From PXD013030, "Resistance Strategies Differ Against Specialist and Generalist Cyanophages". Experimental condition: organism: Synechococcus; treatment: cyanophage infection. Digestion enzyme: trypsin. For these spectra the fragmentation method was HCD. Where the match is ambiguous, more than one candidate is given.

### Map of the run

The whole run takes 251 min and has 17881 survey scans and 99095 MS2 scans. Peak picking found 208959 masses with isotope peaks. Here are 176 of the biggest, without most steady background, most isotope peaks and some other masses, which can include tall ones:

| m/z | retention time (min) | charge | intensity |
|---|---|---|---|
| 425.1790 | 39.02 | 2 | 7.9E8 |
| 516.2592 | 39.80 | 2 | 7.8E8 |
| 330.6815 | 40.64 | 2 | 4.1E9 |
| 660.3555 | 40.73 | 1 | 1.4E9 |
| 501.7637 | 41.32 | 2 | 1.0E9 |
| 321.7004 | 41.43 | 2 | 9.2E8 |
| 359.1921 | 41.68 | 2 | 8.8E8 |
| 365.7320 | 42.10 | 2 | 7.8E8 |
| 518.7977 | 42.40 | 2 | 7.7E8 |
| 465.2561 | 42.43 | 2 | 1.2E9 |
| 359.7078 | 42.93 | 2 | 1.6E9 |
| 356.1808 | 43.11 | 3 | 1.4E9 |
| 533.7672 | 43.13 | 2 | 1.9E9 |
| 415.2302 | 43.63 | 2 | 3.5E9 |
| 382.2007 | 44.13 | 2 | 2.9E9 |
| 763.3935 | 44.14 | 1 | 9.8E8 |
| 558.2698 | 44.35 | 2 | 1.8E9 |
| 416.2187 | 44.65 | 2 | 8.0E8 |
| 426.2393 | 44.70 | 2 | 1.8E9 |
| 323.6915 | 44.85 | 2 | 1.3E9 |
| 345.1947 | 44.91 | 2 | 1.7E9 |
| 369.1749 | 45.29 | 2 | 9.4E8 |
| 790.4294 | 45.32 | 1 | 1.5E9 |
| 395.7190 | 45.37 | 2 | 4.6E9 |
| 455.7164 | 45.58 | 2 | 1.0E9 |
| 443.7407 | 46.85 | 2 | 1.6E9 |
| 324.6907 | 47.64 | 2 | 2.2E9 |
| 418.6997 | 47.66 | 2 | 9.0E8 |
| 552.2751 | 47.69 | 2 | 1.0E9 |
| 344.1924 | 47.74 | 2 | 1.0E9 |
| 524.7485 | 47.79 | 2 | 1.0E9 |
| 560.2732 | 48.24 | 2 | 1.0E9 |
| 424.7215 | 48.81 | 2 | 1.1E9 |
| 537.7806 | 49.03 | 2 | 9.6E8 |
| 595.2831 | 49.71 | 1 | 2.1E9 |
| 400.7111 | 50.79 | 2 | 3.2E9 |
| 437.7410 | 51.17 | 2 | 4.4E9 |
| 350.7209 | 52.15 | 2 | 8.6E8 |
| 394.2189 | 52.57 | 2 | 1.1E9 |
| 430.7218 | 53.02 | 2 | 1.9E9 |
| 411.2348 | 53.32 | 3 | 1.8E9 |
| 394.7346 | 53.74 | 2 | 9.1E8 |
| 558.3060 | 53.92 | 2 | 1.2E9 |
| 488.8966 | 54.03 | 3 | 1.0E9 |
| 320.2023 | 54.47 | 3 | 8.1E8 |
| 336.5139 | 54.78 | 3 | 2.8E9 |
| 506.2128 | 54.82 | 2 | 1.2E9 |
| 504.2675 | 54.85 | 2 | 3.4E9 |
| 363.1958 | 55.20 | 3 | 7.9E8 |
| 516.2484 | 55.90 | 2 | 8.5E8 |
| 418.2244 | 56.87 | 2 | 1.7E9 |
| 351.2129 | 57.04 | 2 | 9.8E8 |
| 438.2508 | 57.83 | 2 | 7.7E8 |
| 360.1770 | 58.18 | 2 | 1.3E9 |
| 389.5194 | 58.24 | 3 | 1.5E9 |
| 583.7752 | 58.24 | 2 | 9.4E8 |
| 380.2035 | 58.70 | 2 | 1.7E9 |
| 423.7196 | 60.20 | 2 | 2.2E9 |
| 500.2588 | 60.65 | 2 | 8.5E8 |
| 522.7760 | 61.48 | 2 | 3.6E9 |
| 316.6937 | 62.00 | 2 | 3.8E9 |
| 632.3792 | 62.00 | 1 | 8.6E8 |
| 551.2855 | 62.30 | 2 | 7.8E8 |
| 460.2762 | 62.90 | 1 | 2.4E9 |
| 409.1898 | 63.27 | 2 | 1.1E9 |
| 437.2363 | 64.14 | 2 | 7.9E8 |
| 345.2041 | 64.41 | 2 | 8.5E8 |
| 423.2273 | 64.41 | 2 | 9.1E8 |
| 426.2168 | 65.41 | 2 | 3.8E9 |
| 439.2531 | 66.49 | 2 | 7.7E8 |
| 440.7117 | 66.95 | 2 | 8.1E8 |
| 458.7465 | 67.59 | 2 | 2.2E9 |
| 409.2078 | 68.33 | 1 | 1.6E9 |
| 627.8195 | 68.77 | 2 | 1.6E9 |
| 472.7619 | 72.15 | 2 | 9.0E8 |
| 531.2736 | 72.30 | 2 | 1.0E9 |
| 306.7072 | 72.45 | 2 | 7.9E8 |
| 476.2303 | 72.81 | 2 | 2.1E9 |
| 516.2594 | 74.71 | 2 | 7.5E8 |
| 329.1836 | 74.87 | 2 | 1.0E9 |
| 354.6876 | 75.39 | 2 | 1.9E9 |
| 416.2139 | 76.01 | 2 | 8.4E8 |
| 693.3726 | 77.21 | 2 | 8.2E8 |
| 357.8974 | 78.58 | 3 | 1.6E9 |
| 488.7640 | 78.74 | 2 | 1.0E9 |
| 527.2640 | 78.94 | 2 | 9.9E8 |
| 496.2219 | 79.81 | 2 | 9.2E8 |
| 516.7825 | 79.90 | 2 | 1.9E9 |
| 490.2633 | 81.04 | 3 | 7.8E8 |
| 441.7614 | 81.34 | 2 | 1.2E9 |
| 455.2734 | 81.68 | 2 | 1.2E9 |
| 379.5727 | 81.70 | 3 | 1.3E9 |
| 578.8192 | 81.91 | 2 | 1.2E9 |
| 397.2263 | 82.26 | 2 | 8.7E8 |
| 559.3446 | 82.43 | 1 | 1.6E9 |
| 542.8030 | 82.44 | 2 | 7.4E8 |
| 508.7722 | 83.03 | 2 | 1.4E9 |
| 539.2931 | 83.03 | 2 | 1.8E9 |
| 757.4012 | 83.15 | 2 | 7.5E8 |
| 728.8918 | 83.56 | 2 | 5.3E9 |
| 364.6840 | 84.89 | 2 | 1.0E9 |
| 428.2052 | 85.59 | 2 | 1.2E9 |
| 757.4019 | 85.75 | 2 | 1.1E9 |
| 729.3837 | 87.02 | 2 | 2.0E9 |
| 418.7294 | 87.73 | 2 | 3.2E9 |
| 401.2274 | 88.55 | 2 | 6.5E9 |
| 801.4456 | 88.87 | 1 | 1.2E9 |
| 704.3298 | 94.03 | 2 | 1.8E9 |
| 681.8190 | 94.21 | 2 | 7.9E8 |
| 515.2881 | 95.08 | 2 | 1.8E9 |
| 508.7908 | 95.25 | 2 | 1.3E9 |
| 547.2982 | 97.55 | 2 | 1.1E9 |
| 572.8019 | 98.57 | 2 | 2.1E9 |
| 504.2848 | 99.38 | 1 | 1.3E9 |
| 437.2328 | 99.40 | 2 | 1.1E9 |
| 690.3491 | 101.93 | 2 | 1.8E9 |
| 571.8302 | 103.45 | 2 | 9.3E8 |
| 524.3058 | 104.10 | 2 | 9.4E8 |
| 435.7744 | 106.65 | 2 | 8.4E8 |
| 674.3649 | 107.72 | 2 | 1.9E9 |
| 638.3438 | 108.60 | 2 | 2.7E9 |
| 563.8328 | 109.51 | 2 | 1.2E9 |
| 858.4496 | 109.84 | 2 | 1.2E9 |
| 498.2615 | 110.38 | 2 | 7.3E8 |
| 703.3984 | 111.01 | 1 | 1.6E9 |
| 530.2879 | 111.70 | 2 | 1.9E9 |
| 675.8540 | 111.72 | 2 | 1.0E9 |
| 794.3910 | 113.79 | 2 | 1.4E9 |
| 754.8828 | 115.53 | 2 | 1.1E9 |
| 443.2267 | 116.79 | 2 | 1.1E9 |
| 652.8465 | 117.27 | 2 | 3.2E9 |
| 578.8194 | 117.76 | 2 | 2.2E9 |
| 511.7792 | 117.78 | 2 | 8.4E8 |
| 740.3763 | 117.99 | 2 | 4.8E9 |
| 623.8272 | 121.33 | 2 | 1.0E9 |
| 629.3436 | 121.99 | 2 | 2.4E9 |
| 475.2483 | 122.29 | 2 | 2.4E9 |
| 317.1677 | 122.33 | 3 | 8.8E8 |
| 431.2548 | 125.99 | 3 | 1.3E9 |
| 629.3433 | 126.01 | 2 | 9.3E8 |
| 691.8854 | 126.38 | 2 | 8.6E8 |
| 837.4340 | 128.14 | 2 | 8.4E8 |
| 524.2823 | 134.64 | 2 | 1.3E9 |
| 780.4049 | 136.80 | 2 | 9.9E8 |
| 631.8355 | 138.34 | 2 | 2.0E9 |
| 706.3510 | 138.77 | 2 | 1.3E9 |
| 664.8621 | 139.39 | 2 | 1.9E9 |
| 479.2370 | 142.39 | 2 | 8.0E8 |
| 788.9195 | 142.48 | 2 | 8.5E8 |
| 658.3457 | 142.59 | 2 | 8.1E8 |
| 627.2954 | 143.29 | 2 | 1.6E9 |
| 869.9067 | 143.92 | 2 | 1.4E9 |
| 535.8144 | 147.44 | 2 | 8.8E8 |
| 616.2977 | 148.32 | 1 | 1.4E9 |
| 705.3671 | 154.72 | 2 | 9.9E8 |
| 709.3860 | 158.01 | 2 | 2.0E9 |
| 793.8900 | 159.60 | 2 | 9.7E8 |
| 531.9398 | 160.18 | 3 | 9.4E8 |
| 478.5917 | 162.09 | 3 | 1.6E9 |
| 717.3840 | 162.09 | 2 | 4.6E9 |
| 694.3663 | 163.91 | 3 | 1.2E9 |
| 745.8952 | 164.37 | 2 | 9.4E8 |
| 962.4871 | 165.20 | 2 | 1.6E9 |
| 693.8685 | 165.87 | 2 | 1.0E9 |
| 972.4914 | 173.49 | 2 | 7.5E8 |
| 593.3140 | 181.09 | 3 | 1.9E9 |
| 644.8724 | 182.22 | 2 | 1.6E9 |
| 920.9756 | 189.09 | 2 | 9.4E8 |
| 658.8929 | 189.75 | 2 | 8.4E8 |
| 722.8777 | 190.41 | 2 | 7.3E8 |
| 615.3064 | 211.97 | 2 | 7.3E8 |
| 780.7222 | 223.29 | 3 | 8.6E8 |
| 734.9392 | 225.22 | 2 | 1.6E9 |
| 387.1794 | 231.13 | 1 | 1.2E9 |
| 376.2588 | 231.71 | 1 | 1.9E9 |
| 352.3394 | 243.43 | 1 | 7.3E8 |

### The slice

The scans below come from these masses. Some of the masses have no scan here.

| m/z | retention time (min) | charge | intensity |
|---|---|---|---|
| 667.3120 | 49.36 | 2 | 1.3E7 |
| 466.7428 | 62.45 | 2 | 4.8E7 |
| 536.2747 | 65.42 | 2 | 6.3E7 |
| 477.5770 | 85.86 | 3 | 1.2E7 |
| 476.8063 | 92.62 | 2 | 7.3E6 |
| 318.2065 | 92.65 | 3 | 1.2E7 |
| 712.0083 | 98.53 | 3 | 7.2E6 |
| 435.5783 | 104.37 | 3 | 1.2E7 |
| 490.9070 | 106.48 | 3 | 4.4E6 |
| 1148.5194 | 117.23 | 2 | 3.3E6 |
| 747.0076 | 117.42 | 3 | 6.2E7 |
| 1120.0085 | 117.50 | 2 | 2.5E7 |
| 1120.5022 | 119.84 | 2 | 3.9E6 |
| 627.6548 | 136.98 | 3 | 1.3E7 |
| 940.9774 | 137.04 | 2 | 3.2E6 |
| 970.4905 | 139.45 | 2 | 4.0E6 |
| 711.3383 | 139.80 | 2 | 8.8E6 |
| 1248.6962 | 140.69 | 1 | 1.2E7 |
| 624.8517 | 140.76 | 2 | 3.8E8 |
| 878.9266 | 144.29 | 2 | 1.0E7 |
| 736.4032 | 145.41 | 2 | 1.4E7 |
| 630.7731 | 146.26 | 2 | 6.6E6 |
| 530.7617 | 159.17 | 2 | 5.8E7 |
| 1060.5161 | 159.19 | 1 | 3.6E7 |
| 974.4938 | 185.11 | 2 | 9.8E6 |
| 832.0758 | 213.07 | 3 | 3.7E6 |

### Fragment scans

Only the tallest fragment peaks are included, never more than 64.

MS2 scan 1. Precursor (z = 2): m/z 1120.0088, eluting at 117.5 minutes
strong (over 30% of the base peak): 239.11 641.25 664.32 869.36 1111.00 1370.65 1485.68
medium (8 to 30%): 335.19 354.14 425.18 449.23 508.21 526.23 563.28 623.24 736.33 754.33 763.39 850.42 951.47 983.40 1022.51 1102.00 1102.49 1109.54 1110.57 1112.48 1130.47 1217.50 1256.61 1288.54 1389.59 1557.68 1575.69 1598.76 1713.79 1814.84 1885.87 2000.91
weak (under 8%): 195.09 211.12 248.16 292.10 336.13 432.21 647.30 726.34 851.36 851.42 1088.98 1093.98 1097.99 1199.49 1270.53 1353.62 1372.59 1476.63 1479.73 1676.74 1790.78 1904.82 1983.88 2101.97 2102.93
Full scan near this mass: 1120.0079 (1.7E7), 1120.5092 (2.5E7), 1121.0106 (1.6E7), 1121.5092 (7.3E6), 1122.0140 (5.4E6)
Candidate: HTDATDIDNFSATSVTNNSTK (confidence 0.99)
Fragment annotation: 248.16 -> y2 | 335.19 -> y3 | 449.23 -> y4 | 563.28 -> y5 | 664.32 -> y6 | 763.39 -> y7 | 850.42 -> y8 | 951.47 -> y9 | 1022.51 -> y10 | 1109.54 -> y11 | 1256.61 -> y12 | 1370.65 -> y13 | 1485.68 -> y14 | 1598.76 -> y15 | 1713.79 -> y16 | 1814.84 -> y17 | 1885.87 -> y18 | 2000.91 -> y19 | 239.11 -> b2 | 354.14 -> b3 | 425.18 -> b4 | 526.23 -> b5 | 641.25 -> b6 | 754.33 -> b7 | 869.36 -> b8 | 983.40 -> b9 | 1130.47 -> b10 | 1217.50 -> b11 | 1288.54 -> b12 | 1389.59 -> b13 | 1476.63 -> b14 | 1575.69 -> b15 | 1676.74 -> b16 | 1790.78 -> b17 | 1904.82 -> b18 | 432.21 -> y4-NH3 | 647.30 -> y6-NH3 | 1353.62 -> y13-NH3 | 1983.88 -> y19-NH3 | 336.13 -> b3-H2O | 508.21 -> b5-H2O | 623.24 -> b6-H2O | 736.33 -> b7-H2O | 1199.49 -> b11-H2O | 1270.53 -> b12-H2O | 1557.68 -> b15-H2O | 211.12 -> a2 | 726.34 -> a7 | 1111.00 -> p-H2O²⁺

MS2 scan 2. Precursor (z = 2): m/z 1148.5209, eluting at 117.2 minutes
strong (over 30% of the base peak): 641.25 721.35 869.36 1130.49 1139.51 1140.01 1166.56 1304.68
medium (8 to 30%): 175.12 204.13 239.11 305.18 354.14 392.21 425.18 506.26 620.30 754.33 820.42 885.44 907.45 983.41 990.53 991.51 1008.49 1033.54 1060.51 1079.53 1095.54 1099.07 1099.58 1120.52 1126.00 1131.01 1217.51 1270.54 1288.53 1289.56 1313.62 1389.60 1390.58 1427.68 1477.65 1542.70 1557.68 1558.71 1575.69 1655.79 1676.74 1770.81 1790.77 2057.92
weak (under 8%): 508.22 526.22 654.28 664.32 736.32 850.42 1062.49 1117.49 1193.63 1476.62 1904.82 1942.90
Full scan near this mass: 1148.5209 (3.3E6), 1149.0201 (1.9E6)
Candidate: no reliable match

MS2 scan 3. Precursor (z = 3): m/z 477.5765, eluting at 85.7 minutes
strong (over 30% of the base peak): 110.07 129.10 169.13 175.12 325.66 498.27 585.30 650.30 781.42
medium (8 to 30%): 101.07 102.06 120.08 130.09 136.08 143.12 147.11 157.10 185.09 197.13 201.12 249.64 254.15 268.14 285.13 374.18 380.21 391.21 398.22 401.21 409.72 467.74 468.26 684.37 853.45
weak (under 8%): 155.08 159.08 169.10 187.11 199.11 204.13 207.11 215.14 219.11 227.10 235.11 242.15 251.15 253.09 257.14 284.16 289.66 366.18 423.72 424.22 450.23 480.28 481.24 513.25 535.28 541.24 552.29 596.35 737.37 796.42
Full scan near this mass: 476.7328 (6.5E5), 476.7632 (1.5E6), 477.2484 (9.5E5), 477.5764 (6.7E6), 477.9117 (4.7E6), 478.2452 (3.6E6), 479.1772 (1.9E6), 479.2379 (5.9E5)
Candidate: HFIHDPVSPPER (confidence 0.99)
Fragment annotation: 175.12 -> y1 | 401.21 -> y3 | 498.27 -> y4 | 249.64 -> y4²⁺ | 585.30 -> y5 | 684.37 -> y6 | 781.42 -> y7 | 391.21 -> y7²⁺ | 285.13 -> b2 | 398.22 -> b3 | 535.28 -> b4 | 268.14 -> b4²⁺ | 650.30 -> b5 | 325.66 -> b5²⁺ | 374.18 -> b6²⁺ | 423.72 -> b7²⁺ | 481.24 -> y4-NH3 | 380.21 -> b3-H2O | 257.14 -> a2 | 157.10 -> internal SP-CO | 169.10 -> internal VS-H2O | 169.13 -> internal PV-CO | 185.09 -> internal SP | 187.11 -> internal VS | 197.13 -> internal PV | 199.11 -> internal PE-CO | 227.10 -> internal PE | 251.15 -> internal IH | 253.09 -> internal HD | 284.16 -> internal PVS | 366.18 -> internal IHD | 513.25 -> internal FIHD | 102.06 -> E immonium | 110.07 -> H immonium | 120.08 -> F immonium | 424.22 -> b7²⁺ isotope

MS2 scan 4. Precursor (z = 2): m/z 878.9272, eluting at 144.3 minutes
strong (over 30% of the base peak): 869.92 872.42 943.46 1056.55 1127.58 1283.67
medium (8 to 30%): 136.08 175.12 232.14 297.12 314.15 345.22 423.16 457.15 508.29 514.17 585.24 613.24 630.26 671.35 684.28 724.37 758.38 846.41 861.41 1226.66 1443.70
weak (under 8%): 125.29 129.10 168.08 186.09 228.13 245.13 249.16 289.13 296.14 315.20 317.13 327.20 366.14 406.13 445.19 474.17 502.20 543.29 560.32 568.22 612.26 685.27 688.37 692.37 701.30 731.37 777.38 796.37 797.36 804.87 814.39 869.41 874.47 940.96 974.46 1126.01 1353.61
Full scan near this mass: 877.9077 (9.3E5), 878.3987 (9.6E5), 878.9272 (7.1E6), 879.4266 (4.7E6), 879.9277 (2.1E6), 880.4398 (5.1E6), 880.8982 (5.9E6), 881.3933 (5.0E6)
Candidate: QGQC[Carbamidomethyl]GVALANSYYLGR (confidence 0.99)
Fragment annotation: 175.12 -> y1 | 232.14 -> y2 | 345.22 -> y3 | 508.29 -> y4 | 671.35 -> y5 | 758.38 -> y6 | 872.42 -> y7 | 943.46 -> y8 | 1056.55 -> y9 | 1127.58 -> y10 | 1226.66 -> y11 | 1283.67 -> y12 | 1443.70 -> y13 | 186.09 -> b2 | 314.15 -> b3 | 630.26 -> b6 | 701.30 -> b7 | 814.39 -> b8 | 777.38 -> y14-H2O²⁺ | 168.08 -> b2-H2O | 296.14 -> b3-H2O | 297.12 -> b3-NH3 | 457.15 -> b4-NH3 | 514.17 -> b5-NH3 | 612.26 -> b6-H2O | 613.24 -> b6-NH3 | 684.28 -> b7-NH3 | 796.37 -> b8-H2O | 797.36 -> b8-NH3 | 869.92 -> p-H2O²⁺ | 228.13 -> internal GVA | 317.13 -> internal C[Carbamidomethyl]GV | 445.19 -> internal QC[Carbamidomethyl]GV | 136.08 -> Y immonium

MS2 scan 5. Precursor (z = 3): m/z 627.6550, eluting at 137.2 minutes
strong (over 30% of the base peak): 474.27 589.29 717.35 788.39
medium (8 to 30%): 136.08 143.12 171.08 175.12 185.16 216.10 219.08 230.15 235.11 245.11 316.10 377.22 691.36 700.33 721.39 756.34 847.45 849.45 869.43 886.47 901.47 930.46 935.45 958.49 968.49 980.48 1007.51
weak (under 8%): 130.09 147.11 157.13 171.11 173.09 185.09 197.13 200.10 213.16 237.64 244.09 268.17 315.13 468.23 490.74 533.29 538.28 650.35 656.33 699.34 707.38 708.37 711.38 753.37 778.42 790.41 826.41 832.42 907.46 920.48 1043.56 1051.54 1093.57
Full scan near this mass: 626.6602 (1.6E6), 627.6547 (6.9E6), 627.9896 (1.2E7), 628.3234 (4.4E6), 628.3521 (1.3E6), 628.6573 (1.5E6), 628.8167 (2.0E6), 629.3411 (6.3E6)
Candidate: TKFPSFSQGLAQDPTTR (confidence 0.99)
Fragment annotation: 175.12 -> y1 | 589.29 -> y5 | 717.35 -> y6 | 788.39 -> y7 | 901.47 -> y8 | 958.49 -> y9 | 826.41 -> y15²⁺ | 230.15 -> b2 | 377.22 -> b3 | 474.27 -> b4 | 237.64 -> b4²⁺ | 708.37 -> b6 | 980.48 -> b9 | 490.74 -> b9²⁺ | 1093.57 -> b10 | 699.34 -> y6-H2O | 700.33 -> y6-NH3 | 538.28 -> b10-H2O²⁺ | 143.12 -> internal GL-CO | 171.11 -> internal GL | 185.09 -> internal PS | 200.10 -> internal AQ | 216.10 -> internal SQ | 235.11 -> internal SF | 244.09 -> internal QD | 315.13 -> internal AQD

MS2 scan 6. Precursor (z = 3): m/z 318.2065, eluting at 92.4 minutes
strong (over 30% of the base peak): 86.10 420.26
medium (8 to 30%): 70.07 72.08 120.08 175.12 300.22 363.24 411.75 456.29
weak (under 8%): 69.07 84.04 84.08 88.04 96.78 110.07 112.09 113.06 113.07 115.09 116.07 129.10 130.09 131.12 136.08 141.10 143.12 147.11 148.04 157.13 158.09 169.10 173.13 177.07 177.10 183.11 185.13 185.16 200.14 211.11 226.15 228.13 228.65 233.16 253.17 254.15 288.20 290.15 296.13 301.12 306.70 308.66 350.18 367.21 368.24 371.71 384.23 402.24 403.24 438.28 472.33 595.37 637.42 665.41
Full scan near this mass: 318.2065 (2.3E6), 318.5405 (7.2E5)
Candidate: LNIRPALR (confidence 0.99)
Fragment annotation: 175.12 -> y1 | 288.20 -> y2 | 456.29 -> y4 | 228.65 -> y4²⁺ | 306.70 -> y5²⁺ | 363.24 -> y6²⁺ | 420.26 -> y7²⁺ | 228.13 -> b2 | 665.41 -> b6 | 158.09 -> y1-NH3 | 438.28 -> y4-H2O | 595.37 -> y5-NH3 | 411.75 -> y7-NH3²⁺ | 211.11 -> b2-NH3 | 200.14 -> a2 | 141.10 -> internal PA-CO | 157.13 -> internal AL-CO | 169.10 -> internal PA | 185.13 -> internal AL | 384.23 -> internal NIR | 70.07 -> P immonium | 86.10 -> L/I immonium | 112.09 -> R-NH3 immonium

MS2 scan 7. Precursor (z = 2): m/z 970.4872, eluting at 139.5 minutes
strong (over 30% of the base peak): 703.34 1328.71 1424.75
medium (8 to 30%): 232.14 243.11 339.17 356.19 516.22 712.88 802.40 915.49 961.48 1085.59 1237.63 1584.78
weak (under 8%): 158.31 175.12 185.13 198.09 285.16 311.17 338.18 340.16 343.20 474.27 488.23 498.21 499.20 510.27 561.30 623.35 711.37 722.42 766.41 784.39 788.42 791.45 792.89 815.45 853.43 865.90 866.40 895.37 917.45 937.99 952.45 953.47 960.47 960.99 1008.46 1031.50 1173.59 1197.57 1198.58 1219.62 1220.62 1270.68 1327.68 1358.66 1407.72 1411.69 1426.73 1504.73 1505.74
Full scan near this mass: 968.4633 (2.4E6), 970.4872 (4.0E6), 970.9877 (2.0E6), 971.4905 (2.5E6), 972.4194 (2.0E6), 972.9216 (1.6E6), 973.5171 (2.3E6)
Candidate: QNLC[Carbamidomethyl]PGGQGLLVPSTADGR (confidence 0.99)
Fragment annotation: 175.12 -> y1 | 232.14 -> y2 | 703.34 -> y7 | 802.40 -> y8 | 915.49 -> y9 | 1085.59 -> y11 | 1270.68 -> y13 | 1424.75 -> y15 | 712.88 -> y15²⁺ | 1584.78 -> y16 | 792.89 -> y16²⁺ | 243.11 -> b2 | 356.19 -> b3 | 516.22 -> b4 | 1237.63 -> b12 | 784.39 -> y8-H2O | 1407.72 -> y15-NH3 | 338.18 -> b3-H2O | 339.17 -> b3-NH3 | 498.21 -> b4-H2O | 499.20 -> b4-NH3 | 895.37 -> b9-NH3 | 1008.46 -> b10-NH3 | 1219.62 -> b12-H2O | 1505.74 -> b15-NH3 | 488.23 -> a4 | 961.48 -> p-H2O²⁺ | 340.16 -> internal PGGQ | 510.27 -> internal PGGQGL

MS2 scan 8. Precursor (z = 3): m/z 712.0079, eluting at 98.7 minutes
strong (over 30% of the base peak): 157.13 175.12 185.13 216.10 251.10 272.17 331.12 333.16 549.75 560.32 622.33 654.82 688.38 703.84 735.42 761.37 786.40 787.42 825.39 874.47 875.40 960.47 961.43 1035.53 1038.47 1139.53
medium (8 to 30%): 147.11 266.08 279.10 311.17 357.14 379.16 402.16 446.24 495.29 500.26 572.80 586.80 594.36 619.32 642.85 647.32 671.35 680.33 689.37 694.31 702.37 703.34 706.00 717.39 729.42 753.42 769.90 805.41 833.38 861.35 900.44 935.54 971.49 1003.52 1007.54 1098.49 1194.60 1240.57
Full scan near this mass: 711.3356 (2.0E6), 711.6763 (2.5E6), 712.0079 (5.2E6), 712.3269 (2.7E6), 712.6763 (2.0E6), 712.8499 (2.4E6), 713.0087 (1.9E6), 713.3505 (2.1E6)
Candidate: YRGVAYDPIHQDQEATGGR picked at isotope +1 (confidence 0.90)
Fragment annotation: 175.12 -> y1 | 833.38 -> y8 | 961.43 -> y9 | 1098.49 -> y10 | 549.75 -> y10²⁺ | 654.82 -> y12²⁺ | 825.39 -> b7 | 1035.53 -> b9 | 586.80 -> b10²⁺ | 706.00 -> p-NH3³⁺ | 216.10 -> internal TGG

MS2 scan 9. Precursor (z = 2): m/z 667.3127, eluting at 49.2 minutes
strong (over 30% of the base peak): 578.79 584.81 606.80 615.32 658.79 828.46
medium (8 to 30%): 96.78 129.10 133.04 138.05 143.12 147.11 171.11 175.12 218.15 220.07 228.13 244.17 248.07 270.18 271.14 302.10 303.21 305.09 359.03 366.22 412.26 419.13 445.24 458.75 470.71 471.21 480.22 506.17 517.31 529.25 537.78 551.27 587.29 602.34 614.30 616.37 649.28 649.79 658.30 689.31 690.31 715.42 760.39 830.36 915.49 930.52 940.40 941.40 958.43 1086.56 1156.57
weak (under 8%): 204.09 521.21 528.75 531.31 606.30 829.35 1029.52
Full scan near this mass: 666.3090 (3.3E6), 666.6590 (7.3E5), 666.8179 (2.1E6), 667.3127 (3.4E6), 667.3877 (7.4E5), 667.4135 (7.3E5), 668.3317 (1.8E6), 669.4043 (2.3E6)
Candidate: C[Carbamidomethyl]SGNSPDVVDRK (confidence 0.99)
Fragment annotation: 147.11 -> y1 | 303.21 -> y2 | 517.31 -> y4 | 616.37 -> y5 | 828.46 -> y7 | 915.49 -> y8 | 1029.52 -> y9 | 1086.56 -> y10 | 587.29 -> y11²⁺ | 248.07 -> b2 | 305.09 -> b3 | 419.13 -> b4 | 506.17 -> b5 | 129.10 -> y1-H2O | 1156.57 -> y11-NH3 | 133.04 -> a1 | 220.07 -> a2 | 658.30 -> p-H2O²⁺ | 658.79 -> p-NH3²⁺

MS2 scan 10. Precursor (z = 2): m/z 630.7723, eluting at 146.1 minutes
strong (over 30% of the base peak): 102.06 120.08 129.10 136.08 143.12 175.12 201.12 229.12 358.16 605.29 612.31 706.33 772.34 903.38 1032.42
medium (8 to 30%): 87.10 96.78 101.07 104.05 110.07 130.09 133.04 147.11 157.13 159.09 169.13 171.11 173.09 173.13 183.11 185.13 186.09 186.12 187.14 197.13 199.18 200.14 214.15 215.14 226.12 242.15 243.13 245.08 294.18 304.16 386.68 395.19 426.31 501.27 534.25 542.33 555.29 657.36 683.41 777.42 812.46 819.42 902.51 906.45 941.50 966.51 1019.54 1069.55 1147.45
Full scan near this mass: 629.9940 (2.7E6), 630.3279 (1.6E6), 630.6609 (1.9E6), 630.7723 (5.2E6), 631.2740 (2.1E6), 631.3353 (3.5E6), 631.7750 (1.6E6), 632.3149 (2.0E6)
Candidate: LDEMC[Carbamidomethyl]GGGFFK (confidence 0.99)
Fragment annotation: 147.11 -> y1 | 294.18 -> y2 | 555.29 -> y5 | 612.31 -> y6 | 772.34 -> y7 | 386.68 -> y7²⁺ | 903.38 -> y8 | 1032.42 -> y9 | 1147.45 -> y10 | 229.12 -> b2 | 358.16 -> b3 | 129.10 -> y1-H2O | 130.09 -> y1-NH3 | 201.12 -> a2 | 102.06 -> E immonium | 104.05 -> M immonium | 120.08 -> F immonium | 133.04 -> C(cam) immonium
Probably co-isolated: KALLGEAEEQITATEER/3 at m/z 629.99, with 175.12 -> y1 | 200.14 -> b2 | 304.16 -> y2 | 426.31 -> b4 | 605.29 -> y5 | 706.33 -> y6 | 819.42 -> y7 | 1069.55 -> b10

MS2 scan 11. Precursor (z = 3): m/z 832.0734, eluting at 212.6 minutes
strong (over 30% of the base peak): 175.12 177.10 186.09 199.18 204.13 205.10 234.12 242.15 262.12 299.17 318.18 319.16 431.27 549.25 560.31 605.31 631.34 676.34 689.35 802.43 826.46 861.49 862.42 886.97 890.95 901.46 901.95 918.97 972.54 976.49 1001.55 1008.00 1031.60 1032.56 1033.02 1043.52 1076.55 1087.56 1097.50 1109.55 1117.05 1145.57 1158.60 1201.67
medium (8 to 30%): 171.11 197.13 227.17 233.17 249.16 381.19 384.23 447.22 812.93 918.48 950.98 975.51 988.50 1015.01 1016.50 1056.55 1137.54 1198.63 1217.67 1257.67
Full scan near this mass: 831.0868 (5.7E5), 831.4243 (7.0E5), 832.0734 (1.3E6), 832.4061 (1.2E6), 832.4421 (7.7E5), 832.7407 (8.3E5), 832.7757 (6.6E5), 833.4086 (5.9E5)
Candidate: GFGFANVDDEK[Carboxymethyl]VADAVIEQLNGK (confidence 0.30); alternatively other (confidence 0.70)
Fragment annotation: 204.13 -> y2 | 318.18 -> y3 | 431.27 -> y4 | 950.98 -> y17²⁺ | 1008.00 -> y18²⁺ | 1043.52 -> y19²⁺ | 1117.05 -> y20²⁺ | 1145.57 -> y21²⁺ | 205.10 -> b2 | 262.12 -> b3 | 1137.54 -> b21-NH3²⁺ | 177.10 -> a2 | 234.12 -> a3

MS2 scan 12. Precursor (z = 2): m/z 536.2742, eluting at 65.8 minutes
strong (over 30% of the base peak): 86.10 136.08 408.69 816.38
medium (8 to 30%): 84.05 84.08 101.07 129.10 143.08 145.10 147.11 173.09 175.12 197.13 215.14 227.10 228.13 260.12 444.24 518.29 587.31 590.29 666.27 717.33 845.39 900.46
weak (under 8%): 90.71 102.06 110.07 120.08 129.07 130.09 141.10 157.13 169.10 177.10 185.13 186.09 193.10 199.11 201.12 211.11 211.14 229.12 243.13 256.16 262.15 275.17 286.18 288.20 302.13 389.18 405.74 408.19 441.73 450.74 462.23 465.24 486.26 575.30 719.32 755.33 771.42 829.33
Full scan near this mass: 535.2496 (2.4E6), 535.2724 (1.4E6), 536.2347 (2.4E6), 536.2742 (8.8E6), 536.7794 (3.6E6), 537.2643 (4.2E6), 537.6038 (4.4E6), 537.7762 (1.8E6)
Candidate: AAIPEQAESR (confidence 0.99)
Fragment annotation: 175.12 -> y1 | 262.15 -> y2 | 462.23 -> y4 | 590.29 -> y5 | 719.32 -> y6 | 816.38 -> y7 | 408.69 -> y7²⁺ | 465.24 -> y8²⁺ | 143.08 -> b2 | 256.16 -> b3 | 157.13 -> internal AI-CO | 185.13 -> internal AI | 199.11 -> internal PE-CO | 211.14 -> internal IP | 227.10 -> internal PE | 84.05 -> E-H2O immonium | 86.10 -> L/I immonium | 101.07 -> Q immonium | 102.06 -> E immonium

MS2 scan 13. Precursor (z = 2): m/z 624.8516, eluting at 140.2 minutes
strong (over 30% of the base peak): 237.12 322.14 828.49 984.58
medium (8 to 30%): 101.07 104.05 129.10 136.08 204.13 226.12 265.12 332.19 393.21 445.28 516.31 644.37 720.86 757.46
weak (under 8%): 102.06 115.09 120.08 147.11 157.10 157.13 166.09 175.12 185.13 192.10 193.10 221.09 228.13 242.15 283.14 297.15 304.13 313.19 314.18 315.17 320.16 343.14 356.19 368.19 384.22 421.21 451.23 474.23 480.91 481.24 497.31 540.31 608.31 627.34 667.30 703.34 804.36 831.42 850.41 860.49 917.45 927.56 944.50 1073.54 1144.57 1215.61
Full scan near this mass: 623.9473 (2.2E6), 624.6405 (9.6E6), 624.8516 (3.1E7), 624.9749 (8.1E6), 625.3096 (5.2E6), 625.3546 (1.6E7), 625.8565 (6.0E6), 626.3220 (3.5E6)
Candidate: TYGVALQALQGK (confidence 0.99)
Fragment annotation: 147.11 -> y1 | 204.13 -> y2 | 332.19 -> y3 | 445.28 -> y4 | 516.31 -> y5 | 644.37 -> y6 | 757.46 -> y7 | 828.49 -> y8 | 927.56 -> y9 | 984.58 -> y10 | 265.12 -> b2 | 322.14 -> b3 | 421.21 -> b4 | 129.10 -> y1-H2O | 314.18 -> y3-H2O | 315.17 -> y3-NH3 | 627.34 -> y6-NH3 | 304.13 -> b3-H2O | 474.23 -> b5-H2O | 237.12 -> a2 | 393.21 -> a4 | 157.10 -> internal GV | 157.13 -> internal AL-CO | 185.13 -> internal AL | 193.10 -> internal YG-CO | 221.09 -> internal YG | 228.13 -> internal GVA | 242.15 -> internal LQ | 313.19 -> internal ALQ | 320.16 -> internal YGV | 384.22 -> internal ALQA | 101.07 -> Q immonium | 136.08 -> Y immonium

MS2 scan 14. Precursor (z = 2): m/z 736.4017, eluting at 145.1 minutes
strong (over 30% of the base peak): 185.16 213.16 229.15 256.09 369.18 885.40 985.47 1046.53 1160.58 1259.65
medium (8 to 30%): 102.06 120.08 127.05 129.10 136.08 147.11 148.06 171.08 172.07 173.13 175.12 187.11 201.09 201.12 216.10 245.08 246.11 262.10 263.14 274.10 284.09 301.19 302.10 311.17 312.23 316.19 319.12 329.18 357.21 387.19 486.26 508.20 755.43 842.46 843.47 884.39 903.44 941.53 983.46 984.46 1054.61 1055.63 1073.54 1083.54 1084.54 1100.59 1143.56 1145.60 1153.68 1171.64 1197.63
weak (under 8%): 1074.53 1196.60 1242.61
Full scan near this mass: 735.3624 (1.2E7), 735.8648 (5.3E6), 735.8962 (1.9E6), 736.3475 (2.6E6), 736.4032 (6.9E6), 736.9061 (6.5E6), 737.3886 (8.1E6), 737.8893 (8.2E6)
Candidate: VIVSGIDKELVGNE (confidence 0.99)
Fragment annotation: 148.06 -> y1 | 262.10 -> y2 | 319.12 -> y3 | 903.44 -> y8 | 1073.54 -> y10 | 1160.58 -> y11 | 1259.65 -> y12 | 213.16 -> b2 | 312.23 -> b3 | 941.53 -> b9 | 1054.61 -> b10 | 1153.68 -> b11 | 245.08 -> y2-NH3 | 302.10 -> y3-NH3 | 1143.56 -> y11-NH3 | 1242.61 -> y12-NH3 | 185.16 -> a2 | 357.21 -> internal IDK | 486.26 -> internal IDKE | 102.06 -> E immonium

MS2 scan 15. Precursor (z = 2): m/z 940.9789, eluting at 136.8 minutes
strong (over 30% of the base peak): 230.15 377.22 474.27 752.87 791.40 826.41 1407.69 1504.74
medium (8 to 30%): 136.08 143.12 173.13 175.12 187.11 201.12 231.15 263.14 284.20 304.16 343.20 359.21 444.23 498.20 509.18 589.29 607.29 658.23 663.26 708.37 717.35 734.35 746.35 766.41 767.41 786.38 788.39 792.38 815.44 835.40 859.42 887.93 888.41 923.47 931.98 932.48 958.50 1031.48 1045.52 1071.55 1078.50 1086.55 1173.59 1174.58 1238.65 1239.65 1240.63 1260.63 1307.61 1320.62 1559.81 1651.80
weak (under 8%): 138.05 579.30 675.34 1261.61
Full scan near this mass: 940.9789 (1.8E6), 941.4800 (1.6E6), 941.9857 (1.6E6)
The same neutral mass as scan 5, in a different charge state and at about the same time. Recurring here: scan 5's b4, b6, y1, y5, y6, y7, y9 and y15²⁺.
Candidate: TKFPSFSQGLAQDPTTR (confidence 0.99)
Fragment annotation: 175.12 -> y1 | 589.29 -> y5 | 717.35 -> y6 | 788.39 -> y7 | 958.50 -> y9 | 1086.55 -> y10 | 1173.59 -> y11 | 1651.80 -> y15 | 826.41 -> y15²⁺ | 230.15 -> b2 | 377.22 -> b3 | 474.27 -> b4 | 708.37 -> b6 | 1407.69 -> b13 | 1504.74 -> b14 | 752.87 -> b14²⁺ | 359.21 -> b3-H2O | 931.98 -> p-H2O²⁺ | 932.48 -> p-H2O²⁺ isotope

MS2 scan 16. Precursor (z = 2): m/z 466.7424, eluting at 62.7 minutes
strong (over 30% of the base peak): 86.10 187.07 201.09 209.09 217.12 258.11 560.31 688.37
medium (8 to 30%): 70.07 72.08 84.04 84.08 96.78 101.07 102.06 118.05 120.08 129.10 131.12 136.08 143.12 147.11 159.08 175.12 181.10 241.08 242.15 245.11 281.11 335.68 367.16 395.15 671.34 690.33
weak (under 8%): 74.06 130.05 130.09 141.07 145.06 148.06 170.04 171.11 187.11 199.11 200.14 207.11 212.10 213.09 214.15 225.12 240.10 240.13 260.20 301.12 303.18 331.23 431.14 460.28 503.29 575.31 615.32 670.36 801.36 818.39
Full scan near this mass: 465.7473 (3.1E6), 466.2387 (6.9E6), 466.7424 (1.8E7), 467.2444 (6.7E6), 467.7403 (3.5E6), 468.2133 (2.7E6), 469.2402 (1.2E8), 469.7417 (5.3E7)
Candidate: LQDDEALK picked at isotope +1 (confidence 0.98)
Fragment annotation: 147.11 -> y1 | 260.20 -> y2 | 331.23 -> y3 | 460.28 -> y4 | 575.31 -> y5 | 690.33 -> y6 | 818.39 -> y7 | 242.15 -> b2 | 129.10 -> y1-H2O | 130.09 -> y1-NH3 | 801.36 -> y7-NH3 | 225.12 -> b2-NH3 | 214.15 -> a2 | 84.04 -> E-H2O immonium | 84.08 -> K-NH3 immonium | 86.10 -> L/I immonium | 101.07 -> Q immonium | 102.06 -> E immonium

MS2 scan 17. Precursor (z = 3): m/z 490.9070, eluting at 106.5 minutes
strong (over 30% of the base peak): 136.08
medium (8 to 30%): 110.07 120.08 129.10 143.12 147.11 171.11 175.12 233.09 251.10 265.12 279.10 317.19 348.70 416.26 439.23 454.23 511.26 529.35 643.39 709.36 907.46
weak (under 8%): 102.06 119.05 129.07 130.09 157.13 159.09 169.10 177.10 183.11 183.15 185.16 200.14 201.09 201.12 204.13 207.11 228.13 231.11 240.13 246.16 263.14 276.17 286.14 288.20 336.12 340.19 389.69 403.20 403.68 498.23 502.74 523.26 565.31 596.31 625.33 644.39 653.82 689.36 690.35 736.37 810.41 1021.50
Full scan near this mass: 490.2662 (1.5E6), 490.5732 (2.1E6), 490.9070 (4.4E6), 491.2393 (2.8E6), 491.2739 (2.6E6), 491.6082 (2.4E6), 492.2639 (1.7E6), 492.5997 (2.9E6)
Candidate: YDGLNPTGSFKDR picked at isotope +1 (confidence 0.99)
Fragment annotation: 175.12 -> y1 | 565.31 -> y4 | 709.36 -> y6 | 810.41 -> y7 | 907.46 -> y8 | 454.23 -> y8²⁺ | 1021.50 -> y9 | 511.26 -> y9²⁺ | 596.31 -> y11²⁺ | 653.82 -> y12²⁺ | 279.10 -> b2 | 336.12 -> b3 | 502.74 -> y9-NH3²⁺ | 251.10 -> a2 | 143.12 -> internal GL-CO | 171.11 -> internal GL | 200.14 -> internal LN-CO | 228.13 -> internal LN | 286.14 -> internal DGL | 120.08 -> F immonium | 136.08 -> Y immonium

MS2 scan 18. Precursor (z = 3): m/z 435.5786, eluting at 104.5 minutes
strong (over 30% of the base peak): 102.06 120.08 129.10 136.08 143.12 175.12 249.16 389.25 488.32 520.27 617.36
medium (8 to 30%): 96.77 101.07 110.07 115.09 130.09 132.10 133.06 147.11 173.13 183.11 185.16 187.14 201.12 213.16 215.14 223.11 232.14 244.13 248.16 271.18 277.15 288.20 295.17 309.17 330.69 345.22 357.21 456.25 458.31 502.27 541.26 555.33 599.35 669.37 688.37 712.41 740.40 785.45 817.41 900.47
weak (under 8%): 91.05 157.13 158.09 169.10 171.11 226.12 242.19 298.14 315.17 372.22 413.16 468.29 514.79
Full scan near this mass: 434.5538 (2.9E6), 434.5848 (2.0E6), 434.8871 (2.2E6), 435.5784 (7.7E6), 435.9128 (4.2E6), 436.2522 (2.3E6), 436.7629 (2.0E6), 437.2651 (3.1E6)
Candidate: YLKDPAEVTIR (confidence 0.99)
Fragment annotation: 175.12 -> y1 | 288.20 -> y2 | 389.25 -> y3 | 488.32 -> y4 | 617.36 -> y5 | 785.45 -> y7 | 900.47 -> y8 | 514.79 -> y9²⁺ | 277.15 -> b2 | 520.27 -> b4 | 309.17 -> b5²⁺ | 688.37 -> b6 | 817.41 -> b7 | 158.09 -> y1-NH3 | 271.18 -> y2-NH3 | 372.22 -> y3-NH3 | 599.35 -> y5-H2O | 502.27 -> b4-H2O | 249.16 -> a2 | 169.10 -> internal PA | 173.13 -> internal VT-CO | 183.11 -> internal VT-H2O | 187.14 -> internal TI-CO | 201.12 -> internal VT | 215.14 -> internal TI | 242.19 -> internal LK | 244.13 -> internal KD | 298.14 -> internal PAE | 357.21 -> internal LKD | 413.16 -> internal DPAE | 102.06 -> E immonium | 136.08 -> Y immonium

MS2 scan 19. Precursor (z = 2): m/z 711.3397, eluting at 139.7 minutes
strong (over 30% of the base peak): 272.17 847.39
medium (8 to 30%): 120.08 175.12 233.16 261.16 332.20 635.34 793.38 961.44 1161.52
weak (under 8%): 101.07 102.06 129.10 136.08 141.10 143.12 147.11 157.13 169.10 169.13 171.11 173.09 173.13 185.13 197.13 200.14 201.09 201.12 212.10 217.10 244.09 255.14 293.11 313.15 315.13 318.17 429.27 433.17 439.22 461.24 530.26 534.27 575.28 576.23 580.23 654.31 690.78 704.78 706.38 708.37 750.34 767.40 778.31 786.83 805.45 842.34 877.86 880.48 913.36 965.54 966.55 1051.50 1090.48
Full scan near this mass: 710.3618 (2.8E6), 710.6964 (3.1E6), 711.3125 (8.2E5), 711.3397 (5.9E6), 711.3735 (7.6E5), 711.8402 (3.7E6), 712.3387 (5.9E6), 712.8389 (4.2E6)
Candidate: FLAENPSEFDPR (confidence 0.99)
Fragment annotation: 175.12 -> y1 | 272.17 -> y2 | 534.27 -> y4 | 750.34 -> y6 | 847.39 -> y7 | 961.44 -> y8 | 1090.48 -> y9 | 1161.52 -> y10 | 261.16 -> b2 | 332.20 -> b3 | 461.24 -> b4 | 575.28 -> b5 | 255.14 -> y2-NH3 | 233.16 -> a2 | 157.13 -> internal LA-CO | 173.09 -> internal AE-CO | 185.13 -> internal LA | 201.09 -> internal AE | 212.10 -> internal NP | 244.09 -> internal EN | 315.13 -> internal AEN | 576.23 -> internal PSEFD | 102.06 -> E immonium | 120.08 -> F immonium

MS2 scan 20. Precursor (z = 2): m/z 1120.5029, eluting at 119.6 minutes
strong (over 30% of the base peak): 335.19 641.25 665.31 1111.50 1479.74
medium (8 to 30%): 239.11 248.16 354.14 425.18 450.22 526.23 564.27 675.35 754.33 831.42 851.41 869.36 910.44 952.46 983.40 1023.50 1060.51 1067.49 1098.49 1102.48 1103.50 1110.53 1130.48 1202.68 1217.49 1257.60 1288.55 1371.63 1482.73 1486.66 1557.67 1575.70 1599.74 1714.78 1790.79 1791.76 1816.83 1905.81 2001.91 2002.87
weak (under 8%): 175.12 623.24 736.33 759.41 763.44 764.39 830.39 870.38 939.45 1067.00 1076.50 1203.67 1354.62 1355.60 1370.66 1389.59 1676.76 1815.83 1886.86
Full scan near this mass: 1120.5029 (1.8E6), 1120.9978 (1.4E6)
Relative to scan 1, the neutral mass is about 0.99 Da heavier. Recurring here: that scan's b11, b12, b13, b15, b16, b17, y2 and y3. Moved by the same mass: that scan's b18 to 1905.81, y4 to 450.22, y5 to 564.27, y6 to 665.31, y7 to 764.39.
Candidate: HTDATDIDNFSATSVTNN[Deamidated]STK (confidence 0.99)
Fragment annotation: 248.16 -> y2 | 335.19 -> y3 | 450.22 -> y4 | 564.27 -> y5 | 665.31 -> y6 | 764.39 -> y7 | 851.41 -> y8 | 952.46 -> y9 | 1023.50 -> y10 | 1110.53 -> y11 | 1257.60 -> y12 | 1371.63 -> y13 | 1486.66 -> y14 | 1599.74 -> y15 | 1714.78 -> y16 | 1815.83 -> y17 | 1886.86 -> y18 | 2001.91 -> y19 | 239.11 -> b2 | 354.14 -> b3 | 425.18 -> b4 | 526.23 -> b5 | 641.25 -> b6 | 754.33 -> b7 | 869.36 -> b8 | 983.40 -> b9 | 1130.48 -> b10 | 1217.49 -> b11 | 1288.55 -> b12 | 1389.59 -> b13 | 1575.70 -> b15 | 1676.76 -> b16 | 1790.79 -> b17 | 1905.81 -> b18 | 1354.62 -> y13-NH3 | 623.24 -> b6-H2O | 736.33 -> b7-H2O | 1557.67 -> b15-H2O | 1102.48 -> a10 | 1111.50 -> p-H2O²⁺ | 1816.83 -> y17 isotope

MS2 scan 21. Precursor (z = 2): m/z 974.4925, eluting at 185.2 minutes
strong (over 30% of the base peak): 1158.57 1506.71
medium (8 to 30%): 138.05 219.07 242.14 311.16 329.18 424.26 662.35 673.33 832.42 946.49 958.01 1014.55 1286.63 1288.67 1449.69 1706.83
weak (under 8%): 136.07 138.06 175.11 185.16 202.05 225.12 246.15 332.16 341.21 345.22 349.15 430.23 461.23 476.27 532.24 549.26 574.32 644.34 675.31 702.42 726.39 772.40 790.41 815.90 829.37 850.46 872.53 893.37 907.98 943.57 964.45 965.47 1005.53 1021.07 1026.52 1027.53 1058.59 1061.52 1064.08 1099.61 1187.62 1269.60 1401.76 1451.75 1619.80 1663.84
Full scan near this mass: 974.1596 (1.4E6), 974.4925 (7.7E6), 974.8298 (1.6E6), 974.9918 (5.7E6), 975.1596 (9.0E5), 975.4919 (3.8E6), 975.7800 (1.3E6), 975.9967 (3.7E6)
Candidate: LQSIGYQPDGNLWMVAR (confidence 0.99)
Fragment annotation: 345.22 -> y3 | 476.27 -> y4 | 946.49 -> y8 | 1061.52 -> y9 | 1158.57 -> y10 | 1449.69 -> y12 | 1506.71 -> y13 | 1619.80 -> y14 | 1706.83 -> y15 | 329.18 -> b3 | 662.35 -> b6 | 790.41 -> b7 | 1286.63 -> b12 | 424.26 -> b4-H2O | 644.34 -> b6-H2O | 772.40 -> b7-H2O | 1269.60 -> b12-NH3 | 349.15 -> internal GYQ

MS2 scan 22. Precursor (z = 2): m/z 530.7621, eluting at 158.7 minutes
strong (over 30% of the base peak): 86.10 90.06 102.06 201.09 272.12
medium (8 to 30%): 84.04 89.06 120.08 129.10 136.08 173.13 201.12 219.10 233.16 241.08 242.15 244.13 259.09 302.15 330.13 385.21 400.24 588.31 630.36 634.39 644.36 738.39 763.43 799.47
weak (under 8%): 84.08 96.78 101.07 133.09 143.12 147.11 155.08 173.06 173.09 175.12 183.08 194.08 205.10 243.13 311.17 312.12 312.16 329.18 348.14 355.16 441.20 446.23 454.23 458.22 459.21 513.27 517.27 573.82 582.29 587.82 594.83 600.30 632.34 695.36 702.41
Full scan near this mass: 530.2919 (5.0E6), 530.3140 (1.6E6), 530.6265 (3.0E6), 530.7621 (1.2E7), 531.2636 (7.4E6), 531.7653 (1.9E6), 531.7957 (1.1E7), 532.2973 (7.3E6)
Candidate: DGVIQSIEEA (confidence 0.99)
Fragment annotation: 90.06 -> y1 | 219.10 -> y2 | 348.14 -> y3 | 173.06 -> b2 | 272.12 -> b3 | 385.21 -> b4 | 513.27 -> b5 | 600.30 -> b6 | 201.09 -> y2-H2O | 330.13 -> y3-H2O | 582.29 -> b6-H2O | 695.36 -> b7-H2O | 244.13 -> a3 | 173.13 -> internal SI-CO | 201.12 -> internal SI | 241.08 -> internal EE-H2O | 242.15 -> internal IQ | 243.13 -> internal IE | 259.09 -> internal EE | 311.17 -> internal IQS-H2O | 329.18 -> internal IQS | 458.22 -> internal QSIE | 459.21 -> internal SIEE | 84.04 -> E-H2O immonium | 86.10 -> L/I immonium | 101.07 -> Q immonium | 102.06 -> E immonium

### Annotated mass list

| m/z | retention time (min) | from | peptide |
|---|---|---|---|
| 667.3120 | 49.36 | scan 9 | C[Carbamidomethyl]SGNSPDVVDRK |
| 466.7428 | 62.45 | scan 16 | LQDDEALK picked at isotope +1 |
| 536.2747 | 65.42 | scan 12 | AAIPEQAESR |
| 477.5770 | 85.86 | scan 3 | HFIHDPVSPPER |
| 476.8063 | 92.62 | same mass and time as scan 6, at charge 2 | LNIRPALR |
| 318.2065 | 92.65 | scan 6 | LNIRPALR |
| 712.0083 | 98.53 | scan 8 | YRGVAYDPIHQDQEATGGR picked at isotope +1 |
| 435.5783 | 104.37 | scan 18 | YLKDPAEVTIR |
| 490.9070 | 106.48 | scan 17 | YDGLNPTGSFKDR picked at isotope +1 |
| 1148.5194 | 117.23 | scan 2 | unknown |
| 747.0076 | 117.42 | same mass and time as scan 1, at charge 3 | HTDATDIDNFSATSVTNNSTK |
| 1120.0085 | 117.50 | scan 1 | HTDATDIDNFSATSVTNNSTK |
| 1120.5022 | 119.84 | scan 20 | HTDATDIDNFSATSVTNN[Deamidated]STK |
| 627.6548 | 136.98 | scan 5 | TKFPSFSQGLAQDPTTR |
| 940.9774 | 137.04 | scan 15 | TKFPSFSQGLAQDPTTR |
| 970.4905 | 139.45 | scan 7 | QNLC[Carbamidomethyl]PGGQGLLVPSTADGR |
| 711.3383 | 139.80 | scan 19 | FLAENPSEFDPR |
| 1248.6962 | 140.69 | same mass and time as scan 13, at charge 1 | TYGVALQALQGK |
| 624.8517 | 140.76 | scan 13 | TYGVALQALQGK |
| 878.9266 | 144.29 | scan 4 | QGQC[Carbamidomethyl]GVALANSYYLGR |
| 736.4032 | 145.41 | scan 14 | VIVSGIDKELVGNE |
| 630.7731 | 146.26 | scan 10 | LDEMC[Carbamidomethyl]GGGFFK |
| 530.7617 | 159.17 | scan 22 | DGVIQSIEEA |
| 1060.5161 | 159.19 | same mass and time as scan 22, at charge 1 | DGVIQSIEEA |
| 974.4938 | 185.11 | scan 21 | LQSIGYQPDGNLWMVAR |
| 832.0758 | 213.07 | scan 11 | GFGFANVDDEK[Carboxymethyl]VADAVIEQLNGK (only a guess) |